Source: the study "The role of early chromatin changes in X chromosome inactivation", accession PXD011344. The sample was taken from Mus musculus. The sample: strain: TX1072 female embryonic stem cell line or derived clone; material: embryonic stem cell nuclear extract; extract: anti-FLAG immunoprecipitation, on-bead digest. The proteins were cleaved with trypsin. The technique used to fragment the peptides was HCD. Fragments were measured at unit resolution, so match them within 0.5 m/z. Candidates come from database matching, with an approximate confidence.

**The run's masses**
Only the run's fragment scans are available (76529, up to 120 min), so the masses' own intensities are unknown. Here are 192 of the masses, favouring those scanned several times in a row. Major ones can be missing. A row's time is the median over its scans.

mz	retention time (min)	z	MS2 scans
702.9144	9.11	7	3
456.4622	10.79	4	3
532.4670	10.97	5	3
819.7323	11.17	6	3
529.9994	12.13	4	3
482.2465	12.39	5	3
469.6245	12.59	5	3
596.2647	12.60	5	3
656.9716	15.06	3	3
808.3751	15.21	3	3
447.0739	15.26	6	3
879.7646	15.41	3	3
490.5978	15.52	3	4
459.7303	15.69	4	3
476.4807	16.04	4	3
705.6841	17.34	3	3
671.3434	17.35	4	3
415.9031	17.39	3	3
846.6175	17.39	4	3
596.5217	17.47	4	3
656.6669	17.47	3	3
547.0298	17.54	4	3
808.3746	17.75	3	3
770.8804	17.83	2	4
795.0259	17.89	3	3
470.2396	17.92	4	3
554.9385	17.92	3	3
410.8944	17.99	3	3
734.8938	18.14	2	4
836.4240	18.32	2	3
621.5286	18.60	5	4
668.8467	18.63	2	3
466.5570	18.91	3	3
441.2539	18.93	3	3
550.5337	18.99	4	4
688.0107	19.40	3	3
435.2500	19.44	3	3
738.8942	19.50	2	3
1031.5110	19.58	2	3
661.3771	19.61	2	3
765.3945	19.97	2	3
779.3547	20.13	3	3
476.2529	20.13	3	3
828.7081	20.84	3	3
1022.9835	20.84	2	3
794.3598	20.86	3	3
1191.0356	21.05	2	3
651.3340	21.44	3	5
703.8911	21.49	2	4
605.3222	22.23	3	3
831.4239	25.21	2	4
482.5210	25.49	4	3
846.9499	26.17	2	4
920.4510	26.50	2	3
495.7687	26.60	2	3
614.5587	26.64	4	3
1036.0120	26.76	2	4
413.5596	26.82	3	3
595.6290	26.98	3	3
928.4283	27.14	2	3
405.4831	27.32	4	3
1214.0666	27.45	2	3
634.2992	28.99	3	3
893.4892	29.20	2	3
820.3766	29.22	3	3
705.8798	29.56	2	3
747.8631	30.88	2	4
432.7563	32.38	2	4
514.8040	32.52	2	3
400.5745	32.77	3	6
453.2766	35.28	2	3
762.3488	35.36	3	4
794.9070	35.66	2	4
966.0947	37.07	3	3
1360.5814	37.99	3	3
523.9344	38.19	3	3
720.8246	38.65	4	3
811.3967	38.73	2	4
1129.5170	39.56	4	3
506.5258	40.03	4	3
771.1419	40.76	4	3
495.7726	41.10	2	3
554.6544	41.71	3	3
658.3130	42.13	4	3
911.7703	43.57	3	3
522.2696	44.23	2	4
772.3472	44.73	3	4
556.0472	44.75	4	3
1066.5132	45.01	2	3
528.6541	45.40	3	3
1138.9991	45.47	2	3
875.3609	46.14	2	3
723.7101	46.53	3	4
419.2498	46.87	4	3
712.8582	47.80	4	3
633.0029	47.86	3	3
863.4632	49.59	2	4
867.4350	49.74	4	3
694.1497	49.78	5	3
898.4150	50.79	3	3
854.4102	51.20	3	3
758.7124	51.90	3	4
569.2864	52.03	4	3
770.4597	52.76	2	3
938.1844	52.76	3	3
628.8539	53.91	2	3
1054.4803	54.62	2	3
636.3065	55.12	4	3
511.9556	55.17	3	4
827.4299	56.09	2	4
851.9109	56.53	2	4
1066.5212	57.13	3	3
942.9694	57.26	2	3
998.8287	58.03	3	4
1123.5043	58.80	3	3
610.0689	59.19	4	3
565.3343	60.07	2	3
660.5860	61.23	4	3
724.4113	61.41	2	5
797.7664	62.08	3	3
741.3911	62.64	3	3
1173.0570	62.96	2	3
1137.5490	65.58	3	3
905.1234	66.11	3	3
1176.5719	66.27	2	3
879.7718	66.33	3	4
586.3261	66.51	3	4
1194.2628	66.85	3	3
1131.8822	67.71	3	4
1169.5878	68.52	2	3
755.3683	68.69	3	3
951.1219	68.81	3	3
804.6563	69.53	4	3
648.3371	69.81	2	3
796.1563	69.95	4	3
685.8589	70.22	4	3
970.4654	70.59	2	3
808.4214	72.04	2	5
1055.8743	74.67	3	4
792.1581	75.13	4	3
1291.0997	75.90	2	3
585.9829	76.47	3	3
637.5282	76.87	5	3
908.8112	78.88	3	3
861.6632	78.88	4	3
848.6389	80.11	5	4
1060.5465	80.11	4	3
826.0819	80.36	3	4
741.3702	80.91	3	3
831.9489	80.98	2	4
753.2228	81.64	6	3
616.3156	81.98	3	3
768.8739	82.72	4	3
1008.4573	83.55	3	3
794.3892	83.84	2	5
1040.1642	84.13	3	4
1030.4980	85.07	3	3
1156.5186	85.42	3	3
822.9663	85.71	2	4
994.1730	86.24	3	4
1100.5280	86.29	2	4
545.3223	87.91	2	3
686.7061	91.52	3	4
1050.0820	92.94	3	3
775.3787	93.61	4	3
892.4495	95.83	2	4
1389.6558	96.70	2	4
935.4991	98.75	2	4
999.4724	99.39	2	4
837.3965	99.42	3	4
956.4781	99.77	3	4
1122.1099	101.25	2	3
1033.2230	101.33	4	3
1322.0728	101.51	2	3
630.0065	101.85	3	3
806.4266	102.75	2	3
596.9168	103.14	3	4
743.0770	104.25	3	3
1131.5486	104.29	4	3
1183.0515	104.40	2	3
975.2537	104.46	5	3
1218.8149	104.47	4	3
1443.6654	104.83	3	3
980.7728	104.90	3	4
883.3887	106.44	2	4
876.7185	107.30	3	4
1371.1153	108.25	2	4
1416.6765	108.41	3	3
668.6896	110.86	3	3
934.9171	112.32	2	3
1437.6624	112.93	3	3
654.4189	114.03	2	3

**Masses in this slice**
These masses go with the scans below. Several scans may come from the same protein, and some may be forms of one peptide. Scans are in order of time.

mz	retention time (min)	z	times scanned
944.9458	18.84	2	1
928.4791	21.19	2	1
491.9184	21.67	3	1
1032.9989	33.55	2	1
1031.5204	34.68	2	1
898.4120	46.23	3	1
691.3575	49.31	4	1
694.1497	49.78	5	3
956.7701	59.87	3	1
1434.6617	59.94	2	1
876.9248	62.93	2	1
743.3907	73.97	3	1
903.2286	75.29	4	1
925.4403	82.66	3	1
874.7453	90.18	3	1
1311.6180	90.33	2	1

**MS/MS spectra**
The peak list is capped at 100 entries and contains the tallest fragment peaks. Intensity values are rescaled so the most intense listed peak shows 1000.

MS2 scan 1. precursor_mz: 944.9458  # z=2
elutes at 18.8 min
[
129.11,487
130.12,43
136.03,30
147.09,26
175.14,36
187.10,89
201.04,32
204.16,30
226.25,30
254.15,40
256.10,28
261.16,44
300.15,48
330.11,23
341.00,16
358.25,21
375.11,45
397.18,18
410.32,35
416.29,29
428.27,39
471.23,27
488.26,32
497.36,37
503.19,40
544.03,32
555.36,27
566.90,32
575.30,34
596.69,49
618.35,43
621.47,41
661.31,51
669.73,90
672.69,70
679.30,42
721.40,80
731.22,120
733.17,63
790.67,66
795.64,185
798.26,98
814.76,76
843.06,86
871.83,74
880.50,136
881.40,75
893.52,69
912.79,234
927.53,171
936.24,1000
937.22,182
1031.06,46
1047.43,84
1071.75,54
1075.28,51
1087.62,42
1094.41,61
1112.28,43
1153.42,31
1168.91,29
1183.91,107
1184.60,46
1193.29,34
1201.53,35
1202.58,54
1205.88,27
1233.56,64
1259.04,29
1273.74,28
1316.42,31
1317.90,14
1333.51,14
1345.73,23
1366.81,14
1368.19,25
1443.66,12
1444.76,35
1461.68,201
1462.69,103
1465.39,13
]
Top hit: EGIKPMWEDDANKNGGK [0.99]
Protein: Eukaryotic translation initiation factor 4E type 2 (Eif4e2, Q8BMB3)
Peak labels: y1 = 147.09 | y2 = 204.16 | y3 = 261.16 | y4 = 375.11 | y5 = 503.19 | y10 = 1047.43 | y11 = 1233.56 | y13 = 1461.68 | y13^2 = 731.22 | y14^2 = 795.64 | y16^2 = 880.50 | b2 = 187.10 | b3 = 300.15 | b4 = 428.27 | b10 = 1201.53 | y1-H2O = 129.11 | y4-NH3 = 358.25 | y13-H2O = 1443.66 | y15-H2O^2 = 843.06 | b4-H2O = 410.32 | b10-NH3 = 1184.60 | a5 = 497.36 | precursor-H2O^2 = 936.24 | y13 isotope = 1462.69

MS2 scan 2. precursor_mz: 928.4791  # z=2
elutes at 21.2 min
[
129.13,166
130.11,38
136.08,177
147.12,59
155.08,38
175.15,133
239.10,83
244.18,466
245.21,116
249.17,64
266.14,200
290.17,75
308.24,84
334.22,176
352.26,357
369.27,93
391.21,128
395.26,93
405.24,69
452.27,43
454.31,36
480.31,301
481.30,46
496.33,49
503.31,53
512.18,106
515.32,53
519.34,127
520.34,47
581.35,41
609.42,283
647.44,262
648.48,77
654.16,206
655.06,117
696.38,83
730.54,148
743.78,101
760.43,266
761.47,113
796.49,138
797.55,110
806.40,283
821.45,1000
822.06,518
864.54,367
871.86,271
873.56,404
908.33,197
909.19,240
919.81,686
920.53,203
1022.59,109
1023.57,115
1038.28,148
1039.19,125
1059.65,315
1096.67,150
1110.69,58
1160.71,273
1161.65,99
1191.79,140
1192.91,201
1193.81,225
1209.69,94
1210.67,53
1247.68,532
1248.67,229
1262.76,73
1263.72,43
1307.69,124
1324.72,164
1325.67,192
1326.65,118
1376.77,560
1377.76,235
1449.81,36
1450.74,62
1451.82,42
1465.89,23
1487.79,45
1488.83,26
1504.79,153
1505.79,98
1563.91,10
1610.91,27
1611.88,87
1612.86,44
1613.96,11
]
Top hit: ITHQESTSVLLQQSER [0.99]
Protein: Desmoglein-2 (Dsg2, O55111)
Peak labels: y1 = 175.15 | y3 = 391.21 | y4 = 519.34 | y5 = 647.44 | y6 = 760.43 | y7 = 873.56 | y9 = 1059.65 | y10 = 1160.71 | y11 = 1247.68 | y12 = 1376.77 | y13 = 1504.79 | y14^2 = 821.45 | b3 = 352.26 | b4 = 480.31 | b5 = 609.42 | b6 = 696.38 | b10 = 1096.67 | b11 = 1209.69 | b13 = 1465.89 | y13-NH3 = 1487.79 | b3-H2O = 334.22 | b11-H2O = 1191.79 | a4 = 452.27 | a5 = 581.35 | precursor-H2O^2 = 919.81 | b4 isotope = 481.30 | y4 isotope = 520.34 | y5 isotope = 648.48 | y6 isotope = 761.47 | y10 isotope = 1161.65 | b11 isotope = 1210.67 | y11 isotope = 1248.67 | y12 isotope = 1377.76 | y13-NH3 isotope = 1488.83 | y13 isotope = 1505.79

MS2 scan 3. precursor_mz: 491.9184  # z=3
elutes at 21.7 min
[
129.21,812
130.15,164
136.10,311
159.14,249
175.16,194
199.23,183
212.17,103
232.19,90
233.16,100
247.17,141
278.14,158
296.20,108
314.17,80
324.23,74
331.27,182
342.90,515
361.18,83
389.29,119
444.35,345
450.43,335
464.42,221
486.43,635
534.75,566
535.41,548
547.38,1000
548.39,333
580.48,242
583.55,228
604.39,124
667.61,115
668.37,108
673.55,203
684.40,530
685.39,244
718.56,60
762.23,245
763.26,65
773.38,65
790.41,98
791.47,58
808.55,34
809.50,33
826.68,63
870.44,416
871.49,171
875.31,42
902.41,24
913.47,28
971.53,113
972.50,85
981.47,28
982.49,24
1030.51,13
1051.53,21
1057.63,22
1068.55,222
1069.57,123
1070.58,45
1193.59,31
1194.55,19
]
Top hit: KYNPTWHCIVGR [0.99]
Protein: Dynein light chain 1, cytoplasmic (Dynll1, P63168) (or a close relative)
Peak labels: y1 = 175.16 | y2 = 232.19 | y3 = 331.27 | y4 = 444.35 | y5 = 547.38 | y6 = 684.40 | y6^2 = 342.90 | y7 = 870.44 | y8 = 971.53 | y8^2 = 486.43 | y9 = 1068.55 | y9^2 = 534.75 | y11^2 = 673.55 | b5 = 604.39 | b6 = 790.41 | b7^2 = 464.42 | b8 = 1030.51 | y3-NH3 = 314.17 | y9-NH3 = 1051.53 | b6-NH3 = 773.38 | imm. Y = 136.10 | imm. W = 159.14 | y5 isotope = 548.39 | y6 isotope = 685.39 | b6 isotope = 791.47 | y7 isotope = 871.49 | y8 isotope = 972.50 | y9 isotope = 1069.57

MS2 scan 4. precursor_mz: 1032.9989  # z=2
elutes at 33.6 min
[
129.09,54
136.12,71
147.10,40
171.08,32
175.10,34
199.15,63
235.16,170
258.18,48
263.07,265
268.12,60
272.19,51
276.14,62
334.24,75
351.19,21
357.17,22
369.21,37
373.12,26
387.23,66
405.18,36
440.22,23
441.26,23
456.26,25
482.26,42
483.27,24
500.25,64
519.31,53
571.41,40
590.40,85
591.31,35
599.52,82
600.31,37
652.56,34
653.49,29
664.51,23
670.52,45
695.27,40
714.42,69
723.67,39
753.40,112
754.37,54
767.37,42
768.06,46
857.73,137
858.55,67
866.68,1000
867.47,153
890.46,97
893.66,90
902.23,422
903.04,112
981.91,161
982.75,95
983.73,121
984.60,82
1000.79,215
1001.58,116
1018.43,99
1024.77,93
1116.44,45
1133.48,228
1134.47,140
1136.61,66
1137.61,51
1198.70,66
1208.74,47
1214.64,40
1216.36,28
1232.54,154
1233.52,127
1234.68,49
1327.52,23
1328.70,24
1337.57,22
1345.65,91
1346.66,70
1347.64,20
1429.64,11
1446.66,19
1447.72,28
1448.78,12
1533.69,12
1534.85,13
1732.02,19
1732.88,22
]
Top hit: VYAPTSTLVDQHYANEEK [0.99]
Protein: Desmoglein-2 (Dsg2, O55111)
Peak labels: y1 = 147.10 | y2 = 276.14 | y3 = 405.18 | y4 = 519.31 | y5 = 590.40 | y6 = 753.40 | y7 = 890.46 | y8 = 1018.43 | y9 = 1133.48 | y10 = 1232.54 | y11 = 1345.65 | y12 = 1446.66 | y13 = 1533.69 | y13^2 = 767.37 | y15^2 = 866.68 | y16^2 = 902.23 | y17^2 = 983.73 | b2 = 263.07 | b3 = 334.24 | y1-H2O = 129.09 | y2-H2O = 258.18 | y3-H2O = 387.23 | y9-NH3 = 1116.44 | y10-H2O = 1214.64 | y11-NH3 = 1328.70 | y12-NH3 = 1429.64 | a2 = 235.16 | a13 = 1447.72 | precursor-NH3^2 = 1024.77 | imm. Y = 136.12 | y6 isotope = 754.37 | y9 isotope = 1134.47 | y10 isotope = 1233.52 | y11 isotope = 1346.66 | y13 isotope = 1534.85

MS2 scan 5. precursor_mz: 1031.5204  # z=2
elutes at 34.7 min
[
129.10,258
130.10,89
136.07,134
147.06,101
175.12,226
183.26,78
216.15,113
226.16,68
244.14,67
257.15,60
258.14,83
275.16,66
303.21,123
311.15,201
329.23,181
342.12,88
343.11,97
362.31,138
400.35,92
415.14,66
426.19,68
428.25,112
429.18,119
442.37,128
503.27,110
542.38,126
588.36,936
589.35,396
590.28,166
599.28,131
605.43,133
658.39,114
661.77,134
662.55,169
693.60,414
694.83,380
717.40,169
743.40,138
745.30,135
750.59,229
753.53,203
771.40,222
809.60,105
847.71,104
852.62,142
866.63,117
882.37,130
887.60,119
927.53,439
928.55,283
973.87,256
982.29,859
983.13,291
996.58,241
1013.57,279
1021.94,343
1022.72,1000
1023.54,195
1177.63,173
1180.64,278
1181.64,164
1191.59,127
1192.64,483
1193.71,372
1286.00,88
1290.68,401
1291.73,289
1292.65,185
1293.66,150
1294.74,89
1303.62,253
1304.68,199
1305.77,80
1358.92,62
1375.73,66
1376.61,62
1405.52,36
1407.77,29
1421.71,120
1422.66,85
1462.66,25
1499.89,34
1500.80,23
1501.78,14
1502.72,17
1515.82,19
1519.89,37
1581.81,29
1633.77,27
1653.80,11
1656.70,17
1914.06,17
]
Top hit: unknown

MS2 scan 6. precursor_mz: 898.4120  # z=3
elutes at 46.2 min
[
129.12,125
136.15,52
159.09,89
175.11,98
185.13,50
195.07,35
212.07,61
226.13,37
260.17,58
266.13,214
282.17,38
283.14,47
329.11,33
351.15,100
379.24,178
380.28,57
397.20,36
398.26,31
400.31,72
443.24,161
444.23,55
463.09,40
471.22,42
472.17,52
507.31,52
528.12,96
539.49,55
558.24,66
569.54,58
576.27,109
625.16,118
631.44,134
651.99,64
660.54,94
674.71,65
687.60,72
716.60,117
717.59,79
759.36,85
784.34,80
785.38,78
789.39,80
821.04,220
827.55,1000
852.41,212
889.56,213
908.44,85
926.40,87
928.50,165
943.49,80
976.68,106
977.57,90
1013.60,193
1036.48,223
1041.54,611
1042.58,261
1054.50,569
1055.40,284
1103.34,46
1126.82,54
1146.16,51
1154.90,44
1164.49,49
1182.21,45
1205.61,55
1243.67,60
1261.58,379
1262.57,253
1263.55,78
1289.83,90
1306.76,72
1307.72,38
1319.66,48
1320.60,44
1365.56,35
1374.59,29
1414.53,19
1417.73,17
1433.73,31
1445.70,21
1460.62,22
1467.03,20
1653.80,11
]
Top hit: AASASDHQASQPPALPSPQPHDSSYF [0.90]
Protein: Spermatogenesis- and oogenesis-specific basic helix-loop-helix-containing protein 2 (Sohlh2, Q9D489)
Peak labels: y2 = 329.11 | y7 = 852.41 | y9^2 = 539.49 | y10 = 1164.49 | y11 = 1261.58 | y11^2 = 631.44 | y12 = 1374.59 | y13 = 1445.70 | b10 = 926.40 | b11 = 1054.50 | b11^2 = 528.12 | b12^2 = 576.27 | b13^2 = 625.16 | b14 = 1319.66 | b14^2 = 660.54 | b24^3 = 789.39 | y11-H2O = 1243.67 | b3-H2O = 212.07 | b4-H2O = 283.14 | b10-H2O = 908.44 | b11-H2O = 1036.48 | imm. Y = 136.15 | b11 isotope = 1055.40 | y11 isotope = 1262.57 | b14 isotope = 1320.60

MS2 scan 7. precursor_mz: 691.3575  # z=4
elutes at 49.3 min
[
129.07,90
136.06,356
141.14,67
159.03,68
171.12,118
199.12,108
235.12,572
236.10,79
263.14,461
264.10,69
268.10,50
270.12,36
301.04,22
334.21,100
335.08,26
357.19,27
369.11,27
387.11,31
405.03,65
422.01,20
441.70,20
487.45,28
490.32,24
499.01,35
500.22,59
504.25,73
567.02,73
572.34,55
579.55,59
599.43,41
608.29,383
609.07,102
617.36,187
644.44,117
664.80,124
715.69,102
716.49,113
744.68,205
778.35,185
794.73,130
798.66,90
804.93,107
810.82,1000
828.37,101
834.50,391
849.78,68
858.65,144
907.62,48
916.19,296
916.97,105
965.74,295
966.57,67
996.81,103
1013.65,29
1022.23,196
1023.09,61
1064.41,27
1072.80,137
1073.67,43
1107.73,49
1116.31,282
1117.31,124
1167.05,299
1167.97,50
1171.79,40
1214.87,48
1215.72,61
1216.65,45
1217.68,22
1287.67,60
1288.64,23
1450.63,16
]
Relative to scan 4, this peptide measures about 697.42 Da heavier. Shared peaks include that scan's b2 and b3. Shifted by that mass, divided by the ion's charge: that scan's y5 to 1287.67 (y11 here), y6 to 1450.63 (y12 here), y13^2 to 1116.31 (y19^2 here).
Top hit: VYAPTSTLVDQHYANEEKVLVTER [0.99]
Protein: Desmoglein-2 (Dsg2, O55111)
Peak labels: y3 = 405.03 | y4 = 504.25 | y5 = 617.36 | y6 = 716.49 | y11 = 1287.67 | y12 = 1450.63 | y13^2 = 794.73 | y14^2 = 858.65 | y15^2 = 916.19 | y16^2 = 965.74 | y17^2 = 1022.23 | y18^2 = 1072.80 | y18^3 = 715.69 | y19^2 = 1116.31 | y19^3 = 744.68 | y20^2 = 1167.05 | y20^3 = 778.35 | y21^3 = 810.82 | y22^3 = 834.50 | b2 = 263.14 | b3 = 334.21 | y3-H2O = 387.11 | y5-H2O = 599.43 | a2 = 235.12 | y11^2 or y16^3 = 644.44 | imm. Y = 136.06 | y11 isotope = 1288.64

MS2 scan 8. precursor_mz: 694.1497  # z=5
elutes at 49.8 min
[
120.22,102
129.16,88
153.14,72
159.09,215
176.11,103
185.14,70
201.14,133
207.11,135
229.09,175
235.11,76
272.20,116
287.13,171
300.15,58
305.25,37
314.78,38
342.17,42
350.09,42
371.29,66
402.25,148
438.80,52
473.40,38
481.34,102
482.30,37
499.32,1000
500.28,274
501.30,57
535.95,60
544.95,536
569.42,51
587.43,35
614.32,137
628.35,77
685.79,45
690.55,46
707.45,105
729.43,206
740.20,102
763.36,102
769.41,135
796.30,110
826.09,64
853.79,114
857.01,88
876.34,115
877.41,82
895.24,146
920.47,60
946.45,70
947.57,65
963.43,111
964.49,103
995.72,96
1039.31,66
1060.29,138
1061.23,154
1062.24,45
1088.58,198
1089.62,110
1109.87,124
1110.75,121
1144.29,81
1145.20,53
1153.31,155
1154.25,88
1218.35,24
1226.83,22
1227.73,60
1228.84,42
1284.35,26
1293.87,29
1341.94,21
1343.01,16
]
Top hit: no reliable match

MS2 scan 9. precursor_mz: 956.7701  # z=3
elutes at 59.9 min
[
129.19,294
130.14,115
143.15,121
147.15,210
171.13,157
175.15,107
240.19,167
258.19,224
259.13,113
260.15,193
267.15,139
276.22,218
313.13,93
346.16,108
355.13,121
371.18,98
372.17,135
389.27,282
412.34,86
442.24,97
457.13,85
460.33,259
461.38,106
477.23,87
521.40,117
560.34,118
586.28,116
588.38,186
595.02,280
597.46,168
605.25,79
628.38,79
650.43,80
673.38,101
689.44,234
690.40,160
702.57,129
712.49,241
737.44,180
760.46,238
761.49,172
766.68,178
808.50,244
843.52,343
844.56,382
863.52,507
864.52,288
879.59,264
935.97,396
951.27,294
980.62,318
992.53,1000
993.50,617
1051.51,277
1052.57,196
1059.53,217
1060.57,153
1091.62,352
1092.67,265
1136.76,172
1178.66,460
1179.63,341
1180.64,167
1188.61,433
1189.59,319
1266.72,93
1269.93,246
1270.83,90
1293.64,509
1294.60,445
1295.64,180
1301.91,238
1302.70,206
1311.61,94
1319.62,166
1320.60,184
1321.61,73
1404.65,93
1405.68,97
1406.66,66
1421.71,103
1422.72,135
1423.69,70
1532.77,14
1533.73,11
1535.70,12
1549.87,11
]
Top hit: AVIKNADMSEEMQQDSVECATQALEK [0.99]
Protein: Dynein light chain 1, cytoplasmic (Dynll1, P63168)
Peak labels: y1 = 147.15 | y2 = 276.22 | y3 = 389.27 | y4 = 460.33 | y5 = 588.38 | y6 = 689.44 | y7 = 760.46 | y8 = 863.52 | y9 = 992.53 | y10 = 1091.62 | y11 = 1178.66 | y12 = 1293.64 | y13 = 1421.71 | y14 = 1549.87 | y20^2 = 1136.76 | b2 = 171.13 | b4 = 412.34 | b6 = 597.46 | b7 = 712.49 | b8 = 843.52 | b10 = 1059.53 | b11 = 1188.61 | b11^2 = 595.02 | b12 = 1319.62 | y1-H2O = 129.19 | y2-H2O = 258.19 | y13-NH3 = 1404.65 | y13-H2O^2 = 702.57 | a2 = 143.15 | y4 isotope = 461.38 | y8 isotope = 864.52 | y9 isotope = 993.50 | b10 isotope = 1060.57 | y10 isotope = 1092.67 | y11 isotope = 1179.63 | b11 isotope = 1189.59 | y12 isotope = 1294.60 | y13-NH3 isotope = 1405.68

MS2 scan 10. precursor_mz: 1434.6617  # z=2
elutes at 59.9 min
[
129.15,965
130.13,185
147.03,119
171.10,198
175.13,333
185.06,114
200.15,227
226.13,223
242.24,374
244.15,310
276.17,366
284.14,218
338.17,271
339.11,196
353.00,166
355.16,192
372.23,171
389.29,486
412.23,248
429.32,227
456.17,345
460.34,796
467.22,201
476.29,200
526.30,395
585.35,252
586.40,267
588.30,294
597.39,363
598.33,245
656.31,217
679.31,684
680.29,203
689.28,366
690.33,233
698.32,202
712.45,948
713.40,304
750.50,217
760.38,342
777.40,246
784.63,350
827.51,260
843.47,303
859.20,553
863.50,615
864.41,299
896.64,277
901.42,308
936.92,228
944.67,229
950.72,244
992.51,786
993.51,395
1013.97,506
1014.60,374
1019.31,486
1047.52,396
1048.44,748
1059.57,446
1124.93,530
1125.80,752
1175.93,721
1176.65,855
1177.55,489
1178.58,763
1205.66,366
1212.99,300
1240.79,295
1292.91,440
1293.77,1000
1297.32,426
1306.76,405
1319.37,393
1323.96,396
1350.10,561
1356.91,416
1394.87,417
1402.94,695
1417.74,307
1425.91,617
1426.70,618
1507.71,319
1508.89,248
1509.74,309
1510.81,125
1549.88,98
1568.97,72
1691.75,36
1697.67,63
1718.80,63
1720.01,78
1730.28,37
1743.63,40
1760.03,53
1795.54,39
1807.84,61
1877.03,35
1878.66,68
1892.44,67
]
The same neutral mass as scan 9, in a different charge state and at about the same time. Recurring here: that scan's y5, y6, y7, y8, y9, y11, y12 and y14.
Top hit: AVIKNADMSEEMQQDSVECATQALEK [0.99]
Protein: Dynein light chain 1, cytoplasmic (Dynll1, P63168)
Peak labels: y1 = 147.03 | y2 = 276.17 | y3 = 389.29 | y4 = 460.34 | y5 = 588.30 | y6 = 689.28 | y7 = 760.38 | y8 = 863.50 | y9 = 992.51 | y11 = 1178.58 | y12 = 1293.77 | y14 = 1549.88 | b2 = 171.10 | b3 = 284.14 | b4 = 412.23 | b5 = 526.30 | b6 = 597.39 | b7 = 712.45 | b8 = 843.47 | b10 = 1059.57 | b17 = 1877.03 | b23^2 = 1240.79 | b24^2 = 1297.32 | y1-H2O = 129.15 | y3-NH3 = 372.23 | y16-H2O^2 = 896.64 | precursor-H2O^2 = 1425.91 | b7 isotope = 713.40 | y8 isotope = 864.41 | y9 isotope = 993.51

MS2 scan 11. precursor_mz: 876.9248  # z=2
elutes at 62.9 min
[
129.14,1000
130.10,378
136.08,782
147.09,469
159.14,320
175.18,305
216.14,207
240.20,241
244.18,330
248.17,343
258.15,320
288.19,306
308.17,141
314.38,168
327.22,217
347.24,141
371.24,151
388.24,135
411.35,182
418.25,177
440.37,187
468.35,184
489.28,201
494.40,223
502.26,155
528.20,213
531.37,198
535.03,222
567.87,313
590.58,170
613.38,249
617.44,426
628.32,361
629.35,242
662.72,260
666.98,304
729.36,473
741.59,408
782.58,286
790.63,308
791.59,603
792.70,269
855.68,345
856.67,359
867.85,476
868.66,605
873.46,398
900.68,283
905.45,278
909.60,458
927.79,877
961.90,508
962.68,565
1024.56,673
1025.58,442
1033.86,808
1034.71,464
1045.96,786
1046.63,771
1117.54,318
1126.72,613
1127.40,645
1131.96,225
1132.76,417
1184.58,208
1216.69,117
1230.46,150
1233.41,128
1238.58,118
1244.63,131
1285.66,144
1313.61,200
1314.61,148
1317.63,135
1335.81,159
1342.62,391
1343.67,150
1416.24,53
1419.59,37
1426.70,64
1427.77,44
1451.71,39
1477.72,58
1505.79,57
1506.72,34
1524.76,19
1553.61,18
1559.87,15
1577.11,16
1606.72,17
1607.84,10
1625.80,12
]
Top hit: [Acetyl]-AGRLPACVVDCGTGYTK [0.99]
Protein: Actin-related protein 3 (Actr3, Q99JY9)
Peak labels: y1 = 147.09 | y2 = 248.17 | y3 = 411.35 | y4 = 468.35 | y7 = 729.36 | y12 = 1216.69 | y13 = 1313.61 | y14 = 1426.70 | b3 = 327.22 | b4 = 440.37 | b9 = 909.60 | b10 = 1024.56 | b11 = 1127.40 | b12 = 1184.58 | b13 = 1285.66 | b14 = 1342.62 | b15 = 1505.79 | b16 = 1606.72 | y1-H2O = 129.14 | a15 = 1477.72 | precursor-H2O^2 = 867.85 | imm. Y = 136.08 | b10 isotope = 1025.58 | y13 isotope = 1314.61 | b14 isotope = 1343.67 | y14 isotope = 1427.77 | b15 isotope = 1506.72 | b16 isotope = 1607.84

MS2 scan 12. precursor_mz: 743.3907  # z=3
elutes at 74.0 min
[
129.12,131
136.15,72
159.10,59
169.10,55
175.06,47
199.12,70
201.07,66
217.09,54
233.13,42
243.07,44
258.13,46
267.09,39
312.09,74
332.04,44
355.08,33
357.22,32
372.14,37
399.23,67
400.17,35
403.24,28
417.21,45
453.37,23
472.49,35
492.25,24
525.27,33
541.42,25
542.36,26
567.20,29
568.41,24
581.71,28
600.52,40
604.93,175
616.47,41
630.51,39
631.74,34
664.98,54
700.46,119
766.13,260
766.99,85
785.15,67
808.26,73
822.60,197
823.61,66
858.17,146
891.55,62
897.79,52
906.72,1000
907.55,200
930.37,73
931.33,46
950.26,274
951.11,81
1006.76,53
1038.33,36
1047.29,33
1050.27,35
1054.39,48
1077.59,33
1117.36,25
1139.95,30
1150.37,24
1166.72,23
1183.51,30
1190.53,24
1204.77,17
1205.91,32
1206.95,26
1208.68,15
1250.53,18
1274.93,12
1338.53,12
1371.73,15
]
Top hit: ESLSPAIMAQVTEAIQNNRR [0.90]
Protein: Spermatogenesis- and oogenesis-specific basic helix-loop-helix-containing protein 2 (Sohlh2, Q9D489)
Peak labels: y1 = 175.06 | y11^2 = 664.98 | y13^2 = 766.13 | y14^2 = 822.60 | y15^2 = 858.17 | y16^2 = 906.72 | y16^3 = 604.93 | y17^2 = 950.26 | y18^2 = 1006.76 | y19^2 = 1050.27 | b2 = 217.09 | b4 = 417.21 | b2-H2O = 199.12 | b3-H2O = 312.09 | b4-H2O = 399.23 | b6-H2O = 567.20 | y12^2 or y19^3 = 700.46

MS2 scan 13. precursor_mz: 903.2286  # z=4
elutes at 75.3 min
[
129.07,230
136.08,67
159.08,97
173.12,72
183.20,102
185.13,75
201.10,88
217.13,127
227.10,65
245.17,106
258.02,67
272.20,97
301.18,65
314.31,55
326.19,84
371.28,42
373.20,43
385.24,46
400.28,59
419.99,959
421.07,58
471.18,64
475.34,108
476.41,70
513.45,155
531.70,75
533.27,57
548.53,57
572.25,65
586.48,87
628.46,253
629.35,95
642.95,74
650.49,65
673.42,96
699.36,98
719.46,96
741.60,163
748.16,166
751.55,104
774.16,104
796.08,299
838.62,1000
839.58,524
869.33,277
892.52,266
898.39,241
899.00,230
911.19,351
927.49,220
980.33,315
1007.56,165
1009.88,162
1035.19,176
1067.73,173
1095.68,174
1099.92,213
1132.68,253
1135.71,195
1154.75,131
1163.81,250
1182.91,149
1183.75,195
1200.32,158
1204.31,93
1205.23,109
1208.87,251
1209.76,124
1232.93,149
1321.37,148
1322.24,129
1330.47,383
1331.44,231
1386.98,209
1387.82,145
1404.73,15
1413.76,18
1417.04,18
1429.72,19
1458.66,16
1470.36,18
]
Top hit: AEKENTPSEANLQEEEVRTLFVSGLPLDIKPR [0.99]
Protein: RNA-binding protein with multiple splicing (Rbpms, Q9WVB0)
Peak labels: y2 = 272.20 | y3 = 400.28 | y4 = 513.45 | y5 = 628.46 | y6 = 741.60 | y6^2 = 371.28 | y7 = 838.62 | y7^2 = 419.99 | y10 = 1095.68 | y10^2 = 548.53 | y18^2 = 1035.19 | y19^2 = 1099.92 | y20^2 = 1163.81 | y26^3 = 980.33 | b2 = 201.10 | b5 = 572.25 | b6 = 673.42 | b11^2 = 586.48 | b12^2 = 642.95 | b21^2 = 1208.87 | b24^2 = 1330.47 | b25^2 = 1386.98 | b2-H2O = 183.20 | b24-H2O^2 = 1321.37 | a2 = 173.12 | a3 = 301.18 | y20-H2O^2 or b11-NH3 = 1154.75 | precursor-H2O^4 = 899.00 | y5 isotope = 629.35 | y7 isotope = 839.58

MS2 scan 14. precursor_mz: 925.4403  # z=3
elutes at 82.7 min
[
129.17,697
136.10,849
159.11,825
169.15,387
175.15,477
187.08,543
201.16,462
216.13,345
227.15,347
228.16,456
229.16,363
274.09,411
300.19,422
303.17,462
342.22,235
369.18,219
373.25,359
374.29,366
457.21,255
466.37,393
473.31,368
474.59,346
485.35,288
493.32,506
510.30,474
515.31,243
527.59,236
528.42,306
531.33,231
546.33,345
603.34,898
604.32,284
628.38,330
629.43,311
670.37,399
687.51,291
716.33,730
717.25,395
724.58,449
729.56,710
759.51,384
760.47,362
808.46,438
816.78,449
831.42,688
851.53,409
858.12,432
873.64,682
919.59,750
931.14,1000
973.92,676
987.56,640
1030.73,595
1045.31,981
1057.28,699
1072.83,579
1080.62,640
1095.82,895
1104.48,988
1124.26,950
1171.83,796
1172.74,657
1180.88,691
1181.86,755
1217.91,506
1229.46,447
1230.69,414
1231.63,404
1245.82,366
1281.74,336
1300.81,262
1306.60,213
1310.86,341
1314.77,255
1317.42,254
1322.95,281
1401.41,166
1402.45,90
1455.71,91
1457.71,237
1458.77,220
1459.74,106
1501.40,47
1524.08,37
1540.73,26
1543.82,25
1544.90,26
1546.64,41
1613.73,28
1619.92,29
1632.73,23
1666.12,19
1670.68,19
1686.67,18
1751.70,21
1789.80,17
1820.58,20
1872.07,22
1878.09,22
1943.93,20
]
Top hit: DALNNGTDIDLDSGEFHSNDVATLLK [0.99]
Protein: Rho GTPase-activating protein 19 (Arhgap19, Q8BRH3)
Peak labels: y3 = 373.25 | y12^2 = 687.51 | y13^2 = 716.33 | y15 = 1632.73 | y15^2 = 816.78 | y17^2 = 931.14 | y18^2 = 987.56 | y19^2 = 1045.31 | y20^2 = 1095.82 | y21^2 = 1124.26 | y22^2 = 1180.88 | b2 = 187.08 | b3 = 300.19 | b10^2 = 515.31 | b14 = 1401.41 | b25^2 = 1314.77 | y1-H2O = 129.17 | y4-NH3 = 457.21 | a2 = 159.11 | y7 or y14^2 = 759.51 | y8 or y16^2 = 873.64 | precursor-H2O^3 = 919.59 | b14 isotope = 1402.45

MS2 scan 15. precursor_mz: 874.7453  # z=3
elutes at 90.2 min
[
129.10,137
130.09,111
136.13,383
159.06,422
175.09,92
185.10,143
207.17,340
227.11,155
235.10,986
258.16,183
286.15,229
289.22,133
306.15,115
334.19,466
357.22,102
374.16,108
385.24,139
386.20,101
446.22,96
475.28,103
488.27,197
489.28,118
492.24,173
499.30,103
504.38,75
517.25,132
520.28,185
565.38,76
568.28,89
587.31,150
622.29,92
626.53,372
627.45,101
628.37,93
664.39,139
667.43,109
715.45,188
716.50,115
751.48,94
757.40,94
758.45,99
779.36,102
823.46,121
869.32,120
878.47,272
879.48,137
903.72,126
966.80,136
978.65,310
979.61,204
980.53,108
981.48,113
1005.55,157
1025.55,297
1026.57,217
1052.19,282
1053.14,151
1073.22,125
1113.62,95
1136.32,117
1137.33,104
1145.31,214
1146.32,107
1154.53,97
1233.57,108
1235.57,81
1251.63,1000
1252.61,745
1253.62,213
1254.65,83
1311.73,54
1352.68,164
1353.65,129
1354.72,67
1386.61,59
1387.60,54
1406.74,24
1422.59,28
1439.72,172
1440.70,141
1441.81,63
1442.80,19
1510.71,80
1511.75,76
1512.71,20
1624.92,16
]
Top hit: YAVWFGGSMLASTPEFYQVCHTK [0.99]
Protein: Actin-related protein 3 (Actr3, Q99JY9)
Peak labels: y3 = 385.24 | y4 = 488.27 | y5 = 587.31 | y6 = 715.45 | y7 = 878.47 | y8 = 1025.55 | y9 = 1154.53 | y10 = 1251.63 | y10^2 = 626.53 | y11 = 1352.68 | y12 = 1439.72 | y13 = 1510.71 | y18^2 = 978.65 | y19^2 = 1052.19 | y20^2 = 1145.31 | b2 = 235.10 | b3 = 334.19 | b4 = 520.28 | b5 = 667.43 | y1-H2O = 129.10 | y10-H2O = 1233.57 | y12-NH3 = 1422.59 | b9-H2O = 981.48 | a2 = 207.17 | a3 = 306.15 | imm. Y = 136.13 | imm. W = 159.06 | y6 isotope = 716.50 | y7 isotope = 879.48 | y8 isotope = 1026.57 | y10 isotope = 1252.61 | y11 isotope = 1353.65 | y12 isotope = 1440.70 | y13 isotope = 1511.75

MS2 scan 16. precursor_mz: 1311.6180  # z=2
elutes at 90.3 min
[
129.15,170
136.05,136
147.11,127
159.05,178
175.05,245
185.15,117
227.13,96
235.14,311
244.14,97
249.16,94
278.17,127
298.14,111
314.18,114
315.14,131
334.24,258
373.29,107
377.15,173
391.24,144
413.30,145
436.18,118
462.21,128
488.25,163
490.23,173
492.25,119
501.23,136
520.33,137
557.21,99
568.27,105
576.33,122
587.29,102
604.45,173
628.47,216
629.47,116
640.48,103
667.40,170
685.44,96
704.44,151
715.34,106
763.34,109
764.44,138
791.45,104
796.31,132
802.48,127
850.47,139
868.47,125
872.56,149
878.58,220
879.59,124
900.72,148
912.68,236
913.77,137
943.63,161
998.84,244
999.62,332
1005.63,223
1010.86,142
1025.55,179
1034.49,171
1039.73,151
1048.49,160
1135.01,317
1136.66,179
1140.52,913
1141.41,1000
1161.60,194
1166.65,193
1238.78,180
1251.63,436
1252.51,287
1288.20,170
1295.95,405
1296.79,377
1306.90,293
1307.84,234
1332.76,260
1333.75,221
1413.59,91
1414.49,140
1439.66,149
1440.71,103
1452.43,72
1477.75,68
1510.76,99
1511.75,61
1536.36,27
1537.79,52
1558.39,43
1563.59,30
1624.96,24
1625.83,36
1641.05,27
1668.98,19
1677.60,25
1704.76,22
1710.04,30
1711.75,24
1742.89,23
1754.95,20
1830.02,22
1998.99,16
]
Same neutral mass as scan 15, at another charge and at about the same time. Recurring here: scan 15's y4, y5, y6, y7, y8, y10, y12 and y13.
Top hit: YAVWFGGSMLASTPEFYQVCHTK [0.99]
Protein: Actin-related protein 3 (Actr3, Q99JY9)
Peak labels: y1 = 147.11 | y4 = 488.25 | y5 = 587.29 | y6 = 715.34 | y7 = 878.58 | y8 = 1025.55 | y10 = 1251.63 | y12 = 1439.66 | y13 = 1510.76 | y15 = 1754.95 | b2 = 235.14 | b3 = 334.24 | b4 = 520.33 | b5 = 667.40 | b8 = 868.47 | b9 = 999.62 | b22^2 = 1238.78 | y1-H2O = 129.15 | b7-H2O = 763.34 | b8-H2O = 850.47 | a4 = 492.25 | imm. W = 159.05 | y7 isotope = 879.59 | y10 isotope = 1252.51 | y12 isotope = 1440.71 | y13 isotope = 1511.75

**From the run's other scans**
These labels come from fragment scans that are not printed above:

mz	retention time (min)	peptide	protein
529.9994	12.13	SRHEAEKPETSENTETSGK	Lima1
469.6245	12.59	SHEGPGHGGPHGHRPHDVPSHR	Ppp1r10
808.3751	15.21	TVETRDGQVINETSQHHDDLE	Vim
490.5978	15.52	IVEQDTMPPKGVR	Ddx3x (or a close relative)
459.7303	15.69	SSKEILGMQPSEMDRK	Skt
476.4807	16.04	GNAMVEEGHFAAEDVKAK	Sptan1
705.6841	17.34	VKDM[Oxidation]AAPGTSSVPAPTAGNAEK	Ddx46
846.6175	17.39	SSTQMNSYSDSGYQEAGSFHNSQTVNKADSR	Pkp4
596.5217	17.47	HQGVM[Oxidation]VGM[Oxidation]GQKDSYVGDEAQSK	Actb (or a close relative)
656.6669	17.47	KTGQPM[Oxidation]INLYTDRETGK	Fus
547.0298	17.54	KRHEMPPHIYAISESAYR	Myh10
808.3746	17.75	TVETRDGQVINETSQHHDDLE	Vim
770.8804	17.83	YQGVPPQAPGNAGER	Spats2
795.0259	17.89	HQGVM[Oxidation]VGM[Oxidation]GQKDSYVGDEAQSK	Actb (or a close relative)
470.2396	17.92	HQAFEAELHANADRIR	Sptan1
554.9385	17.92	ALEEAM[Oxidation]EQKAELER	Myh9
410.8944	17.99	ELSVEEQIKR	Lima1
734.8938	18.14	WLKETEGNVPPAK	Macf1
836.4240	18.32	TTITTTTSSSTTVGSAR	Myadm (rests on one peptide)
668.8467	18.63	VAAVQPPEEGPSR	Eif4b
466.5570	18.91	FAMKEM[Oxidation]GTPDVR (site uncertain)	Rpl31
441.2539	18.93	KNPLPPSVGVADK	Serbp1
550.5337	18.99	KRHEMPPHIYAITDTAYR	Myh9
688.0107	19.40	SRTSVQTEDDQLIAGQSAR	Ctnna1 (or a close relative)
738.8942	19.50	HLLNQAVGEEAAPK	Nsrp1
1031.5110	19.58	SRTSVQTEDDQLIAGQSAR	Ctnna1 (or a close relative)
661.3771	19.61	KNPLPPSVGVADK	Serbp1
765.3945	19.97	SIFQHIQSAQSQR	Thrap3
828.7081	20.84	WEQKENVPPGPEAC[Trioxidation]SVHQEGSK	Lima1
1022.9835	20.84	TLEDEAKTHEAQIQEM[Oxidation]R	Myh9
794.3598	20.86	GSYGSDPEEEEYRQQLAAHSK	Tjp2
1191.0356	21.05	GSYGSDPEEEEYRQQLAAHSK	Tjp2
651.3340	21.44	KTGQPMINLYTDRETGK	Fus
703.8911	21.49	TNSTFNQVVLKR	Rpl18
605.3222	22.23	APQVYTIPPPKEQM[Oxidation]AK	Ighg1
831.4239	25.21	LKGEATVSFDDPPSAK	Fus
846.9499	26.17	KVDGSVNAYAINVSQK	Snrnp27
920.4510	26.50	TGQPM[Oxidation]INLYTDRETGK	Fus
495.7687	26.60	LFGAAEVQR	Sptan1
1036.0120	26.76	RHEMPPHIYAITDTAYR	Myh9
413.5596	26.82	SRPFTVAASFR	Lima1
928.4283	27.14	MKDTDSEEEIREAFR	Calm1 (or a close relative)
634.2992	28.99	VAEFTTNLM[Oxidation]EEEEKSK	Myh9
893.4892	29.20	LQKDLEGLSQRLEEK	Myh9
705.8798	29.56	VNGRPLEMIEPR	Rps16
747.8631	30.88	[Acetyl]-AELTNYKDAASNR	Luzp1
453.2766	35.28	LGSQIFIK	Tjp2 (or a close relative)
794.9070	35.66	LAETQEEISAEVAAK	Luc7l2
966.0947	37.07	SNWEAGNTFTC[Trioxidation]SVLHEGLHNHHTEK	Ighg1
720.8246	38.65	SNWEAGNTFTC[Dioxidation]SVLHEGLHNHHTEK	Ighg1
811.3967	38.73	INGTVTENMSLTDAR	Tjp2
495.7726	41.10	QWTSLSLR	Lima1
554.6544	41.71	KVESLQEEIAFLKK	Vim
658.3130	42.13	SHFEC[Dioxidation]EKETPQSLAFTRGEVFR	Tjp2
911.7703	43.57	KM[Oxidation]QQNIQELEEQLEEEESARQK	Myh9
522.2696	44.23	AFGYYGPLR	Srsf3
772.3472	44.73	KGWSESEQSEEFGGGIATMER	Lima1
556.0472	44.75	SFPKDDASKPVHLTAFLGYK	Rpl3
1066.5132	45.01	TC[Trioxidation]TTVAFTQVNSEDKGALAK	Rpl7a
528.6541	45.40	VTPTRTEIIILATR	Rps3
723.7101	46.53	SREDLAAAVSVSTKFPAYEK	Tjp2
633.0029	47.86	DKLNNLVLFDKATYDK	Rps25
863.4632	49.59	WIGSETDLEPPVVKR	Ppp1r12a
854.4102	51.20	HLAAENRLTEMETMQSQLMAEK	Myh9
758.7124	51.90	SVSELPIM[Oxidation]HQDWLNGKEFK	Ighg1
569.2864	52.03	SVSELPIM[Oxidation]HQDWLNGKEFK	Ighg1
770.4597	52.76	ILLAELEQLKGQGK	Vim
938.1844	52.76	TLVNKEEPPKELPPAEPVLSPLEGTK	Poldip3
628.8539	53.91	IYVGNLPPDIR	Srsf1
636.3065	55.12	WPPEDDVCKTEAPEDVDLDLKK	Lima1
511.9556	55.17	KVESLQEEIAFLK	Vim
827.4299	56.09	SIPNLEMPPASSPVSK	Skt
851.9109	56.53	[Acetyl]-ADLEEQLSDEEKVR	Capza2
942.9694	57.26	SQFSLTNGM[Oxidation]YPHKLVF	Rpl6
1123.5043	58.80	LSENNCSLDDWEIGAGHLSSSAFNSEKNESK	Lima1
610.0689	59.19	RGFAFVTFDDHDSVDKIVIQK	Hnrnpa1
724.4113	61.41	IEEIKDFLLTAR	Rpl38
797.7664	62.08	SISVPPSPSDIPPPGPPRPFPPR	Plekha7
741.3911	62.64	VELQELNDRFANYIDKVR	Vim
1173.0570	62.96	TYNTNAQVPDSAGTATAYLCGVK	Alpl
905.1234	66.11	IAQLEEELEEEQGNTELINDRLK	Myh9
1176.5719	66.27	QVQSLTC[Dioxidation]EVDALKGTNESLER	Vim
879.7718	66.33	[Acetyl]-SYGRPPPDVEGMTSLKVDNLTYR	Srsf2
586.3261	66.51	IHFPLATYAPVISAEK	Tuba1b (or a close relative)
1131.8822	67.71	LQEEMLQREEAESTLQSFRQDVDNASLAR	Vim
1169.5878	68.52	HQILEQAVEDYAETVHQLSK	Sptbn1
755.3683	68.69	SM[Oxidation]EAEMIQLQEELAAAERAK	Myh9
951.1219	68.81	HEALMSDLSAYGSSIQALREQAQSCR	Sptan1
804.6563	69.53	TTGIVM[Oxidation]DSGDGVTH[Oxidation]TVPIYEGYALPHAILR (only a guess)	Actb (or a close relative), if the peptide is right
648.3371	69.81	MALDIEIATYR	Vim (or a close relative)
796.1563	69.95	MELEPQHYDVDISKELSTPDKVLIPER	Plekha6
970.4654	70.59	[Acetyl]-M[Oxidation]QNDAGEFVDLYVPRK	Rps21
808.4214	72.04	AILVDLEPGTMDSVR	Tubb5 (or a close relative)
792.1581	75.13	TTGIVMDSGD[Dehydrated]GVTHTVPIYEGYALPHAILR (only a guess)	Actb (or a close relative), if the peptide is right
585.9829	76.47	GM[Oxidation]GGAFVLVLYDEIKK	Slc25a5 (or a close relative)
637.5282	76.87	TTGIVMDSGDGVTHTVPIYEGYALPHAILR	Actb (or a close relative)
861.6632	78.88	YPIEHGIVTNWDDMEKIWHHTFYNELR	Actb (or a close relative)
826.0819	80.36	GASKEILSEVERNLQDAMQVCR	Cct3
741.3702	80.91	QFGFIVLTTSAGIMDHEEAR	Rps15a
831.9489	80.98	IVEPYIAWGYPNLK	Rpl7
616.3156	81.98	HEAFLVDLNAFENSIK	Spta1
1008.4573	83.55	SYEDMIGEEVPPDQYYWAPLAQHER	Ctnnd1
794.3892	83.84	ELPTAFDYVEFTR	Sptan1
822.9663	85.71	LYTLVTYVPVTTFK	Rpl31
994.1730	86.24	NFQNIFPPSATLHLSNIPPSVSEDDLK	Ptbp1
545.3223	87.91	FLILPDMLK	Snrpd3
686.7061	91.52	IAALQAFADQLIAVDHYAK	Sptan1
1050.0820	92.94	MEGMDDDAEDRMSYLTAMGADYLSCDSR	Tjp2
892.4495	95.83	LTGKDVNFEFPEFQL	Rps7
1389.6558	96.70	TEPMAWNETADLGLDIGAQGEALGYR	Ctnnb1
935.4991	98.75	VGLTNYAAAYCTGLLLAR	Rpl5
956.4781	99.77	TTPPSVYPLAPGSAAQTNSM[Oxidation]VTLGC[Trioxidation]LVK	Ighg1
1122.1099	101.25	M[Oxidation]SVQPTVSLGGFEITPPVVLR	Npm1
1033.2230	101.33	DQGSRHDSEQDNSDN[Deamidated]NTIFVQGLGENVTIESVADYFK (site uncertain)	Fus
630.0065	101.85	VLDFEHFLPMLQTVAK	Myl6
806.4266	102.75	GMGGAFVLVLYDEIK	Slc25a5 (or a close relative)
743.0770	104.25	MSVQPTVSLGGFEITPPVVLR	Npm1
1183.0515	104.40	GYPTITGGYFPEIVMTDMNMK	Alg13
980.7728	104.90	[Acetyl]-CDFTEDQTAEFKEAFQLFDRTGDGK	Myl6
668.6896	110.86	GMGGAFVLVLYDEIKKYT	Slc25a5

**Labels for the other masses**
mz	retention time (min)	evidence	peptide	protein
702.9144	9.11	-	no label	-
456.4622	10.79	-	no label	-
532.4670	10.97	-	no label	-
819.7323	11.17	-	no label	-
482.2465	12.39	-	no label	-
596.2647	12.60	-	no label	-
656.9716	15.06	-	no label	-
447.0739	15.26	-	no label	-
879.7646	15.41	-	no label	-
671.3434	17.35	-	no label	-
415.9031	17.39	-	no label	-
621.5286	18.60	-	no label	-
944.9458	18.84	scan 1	EGIKPMWEDDANKNGGK	Eif4e2
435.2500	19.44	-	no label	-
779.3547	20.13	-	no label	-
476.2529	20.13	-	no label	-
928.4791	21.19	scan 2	ITHQESTSVLLQQSER	Dsg2
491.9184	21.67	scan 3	KYNPTWHCIVGR	Dynll1 (or a close relative)
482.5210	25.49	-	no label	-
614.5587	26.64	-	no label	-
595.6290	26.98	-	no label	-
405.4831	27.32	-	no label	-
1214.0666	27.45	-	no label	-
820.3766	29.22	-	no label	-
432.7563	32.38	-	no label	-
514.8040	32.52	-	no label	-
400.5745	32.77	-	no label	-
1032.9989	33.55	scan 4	VYAPTSTLVDQHYANEEK	Dsg2
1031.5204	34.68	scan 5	no label	-
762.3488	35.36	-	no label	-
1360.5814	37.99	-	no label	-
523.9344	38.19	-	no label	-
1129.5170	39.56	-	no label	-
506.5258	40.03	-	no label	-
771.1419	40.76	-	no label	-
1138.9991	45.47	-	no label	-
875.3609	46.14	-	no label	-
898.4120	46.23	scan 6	AASASDHQASQPPALPSPQPHDSSYF	Sohlh2
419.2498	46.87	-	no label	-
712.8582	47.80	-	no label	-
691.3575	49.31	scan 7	VYAPTSTLVDQHYANEEKVLVTER	Dsg2
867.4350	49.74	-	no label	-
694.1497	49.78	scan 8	no label	-
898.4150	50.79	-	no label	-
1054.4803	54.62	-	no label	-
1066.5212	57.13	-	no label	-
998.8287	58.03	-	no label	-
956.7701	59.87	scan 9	AVIKNADMSEEMQQDSVECATQALEK	Dynll1
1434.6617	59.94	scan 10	AVIKNADMSEEMQQDSVECATQALEK	Dynll1
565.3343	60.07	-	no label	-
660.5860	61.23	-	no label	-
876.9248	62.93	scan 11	[Acetyl]-AGRLPACVVDCGTGYTK	Actr3
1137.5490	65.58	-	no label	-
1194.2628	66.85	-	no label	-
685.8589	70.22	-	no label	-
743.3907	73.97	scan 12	ESLSPAIMAQVTEAIQNNRR	Sohlh2
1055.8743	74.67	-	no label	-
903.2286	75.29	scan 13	AEKENTPSEANLQEEEVRTLFVSGLPLDIKPR	Rbpms
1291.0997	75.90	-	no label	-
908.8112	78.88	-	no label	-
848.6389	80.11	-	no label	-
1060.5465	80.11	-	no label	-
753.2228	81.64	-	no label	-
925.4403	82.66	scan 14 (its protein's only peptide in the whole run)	DALNNGTDIDLDSGEFHSNDVATLLK	Arhgap19 (rests on one peptide)
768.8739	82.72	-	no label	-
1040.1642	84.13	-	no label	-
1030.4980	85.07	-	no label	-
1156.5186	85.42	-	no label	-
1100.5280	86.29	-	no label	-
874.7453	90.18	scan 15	YAVWFGGSMLASTPEFYQVCHTK	Actr3
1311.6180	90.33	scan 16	YAVWFGGSMLASTPEFYQVCHTK	Actr3
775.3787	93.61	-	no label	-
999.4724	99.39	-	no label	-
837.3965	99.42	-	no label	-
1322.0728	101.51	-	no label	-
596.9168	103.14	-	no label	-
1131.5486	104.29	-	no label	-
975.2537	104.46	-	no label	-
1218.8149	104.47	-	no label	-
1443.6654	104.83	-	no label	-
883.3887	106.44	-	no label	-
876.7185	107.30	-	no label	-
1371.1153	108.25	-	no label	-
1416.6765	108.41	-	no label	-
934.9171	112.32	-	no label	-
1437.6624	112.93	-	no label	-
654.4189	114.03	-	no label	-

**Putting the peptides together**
- Scans 2, 4 and 7: 3 peptides of Desmoglein-2 (Dsg2, O55111). These scans cover residues 551-566 and 970-993 of its 1122 residues.
- Scans 3, 9 and 10: 2 peptides of Dynein light chain 1, cytoplasmic (Dynll1, P63168). These scans cover residues 6-31 and 49-60 of its 89 residues. 1 of the peptides could also come from a close relative.
- Scans 6 and 12: 2 peptides of Spermatogenesis- and oogenesis-specific basic helix-loop-helix-containing protein 2 (Sohlh2, Q9D489). These scans cover residues 253-272 and 442-467 of its 467 residues.
- Scans 11, 15 and 16: 2 peptides of Actin-related protein 3 (Actr3, Q99JY9). These scans cover residues 2-18 and 375-397 of its 418 residues.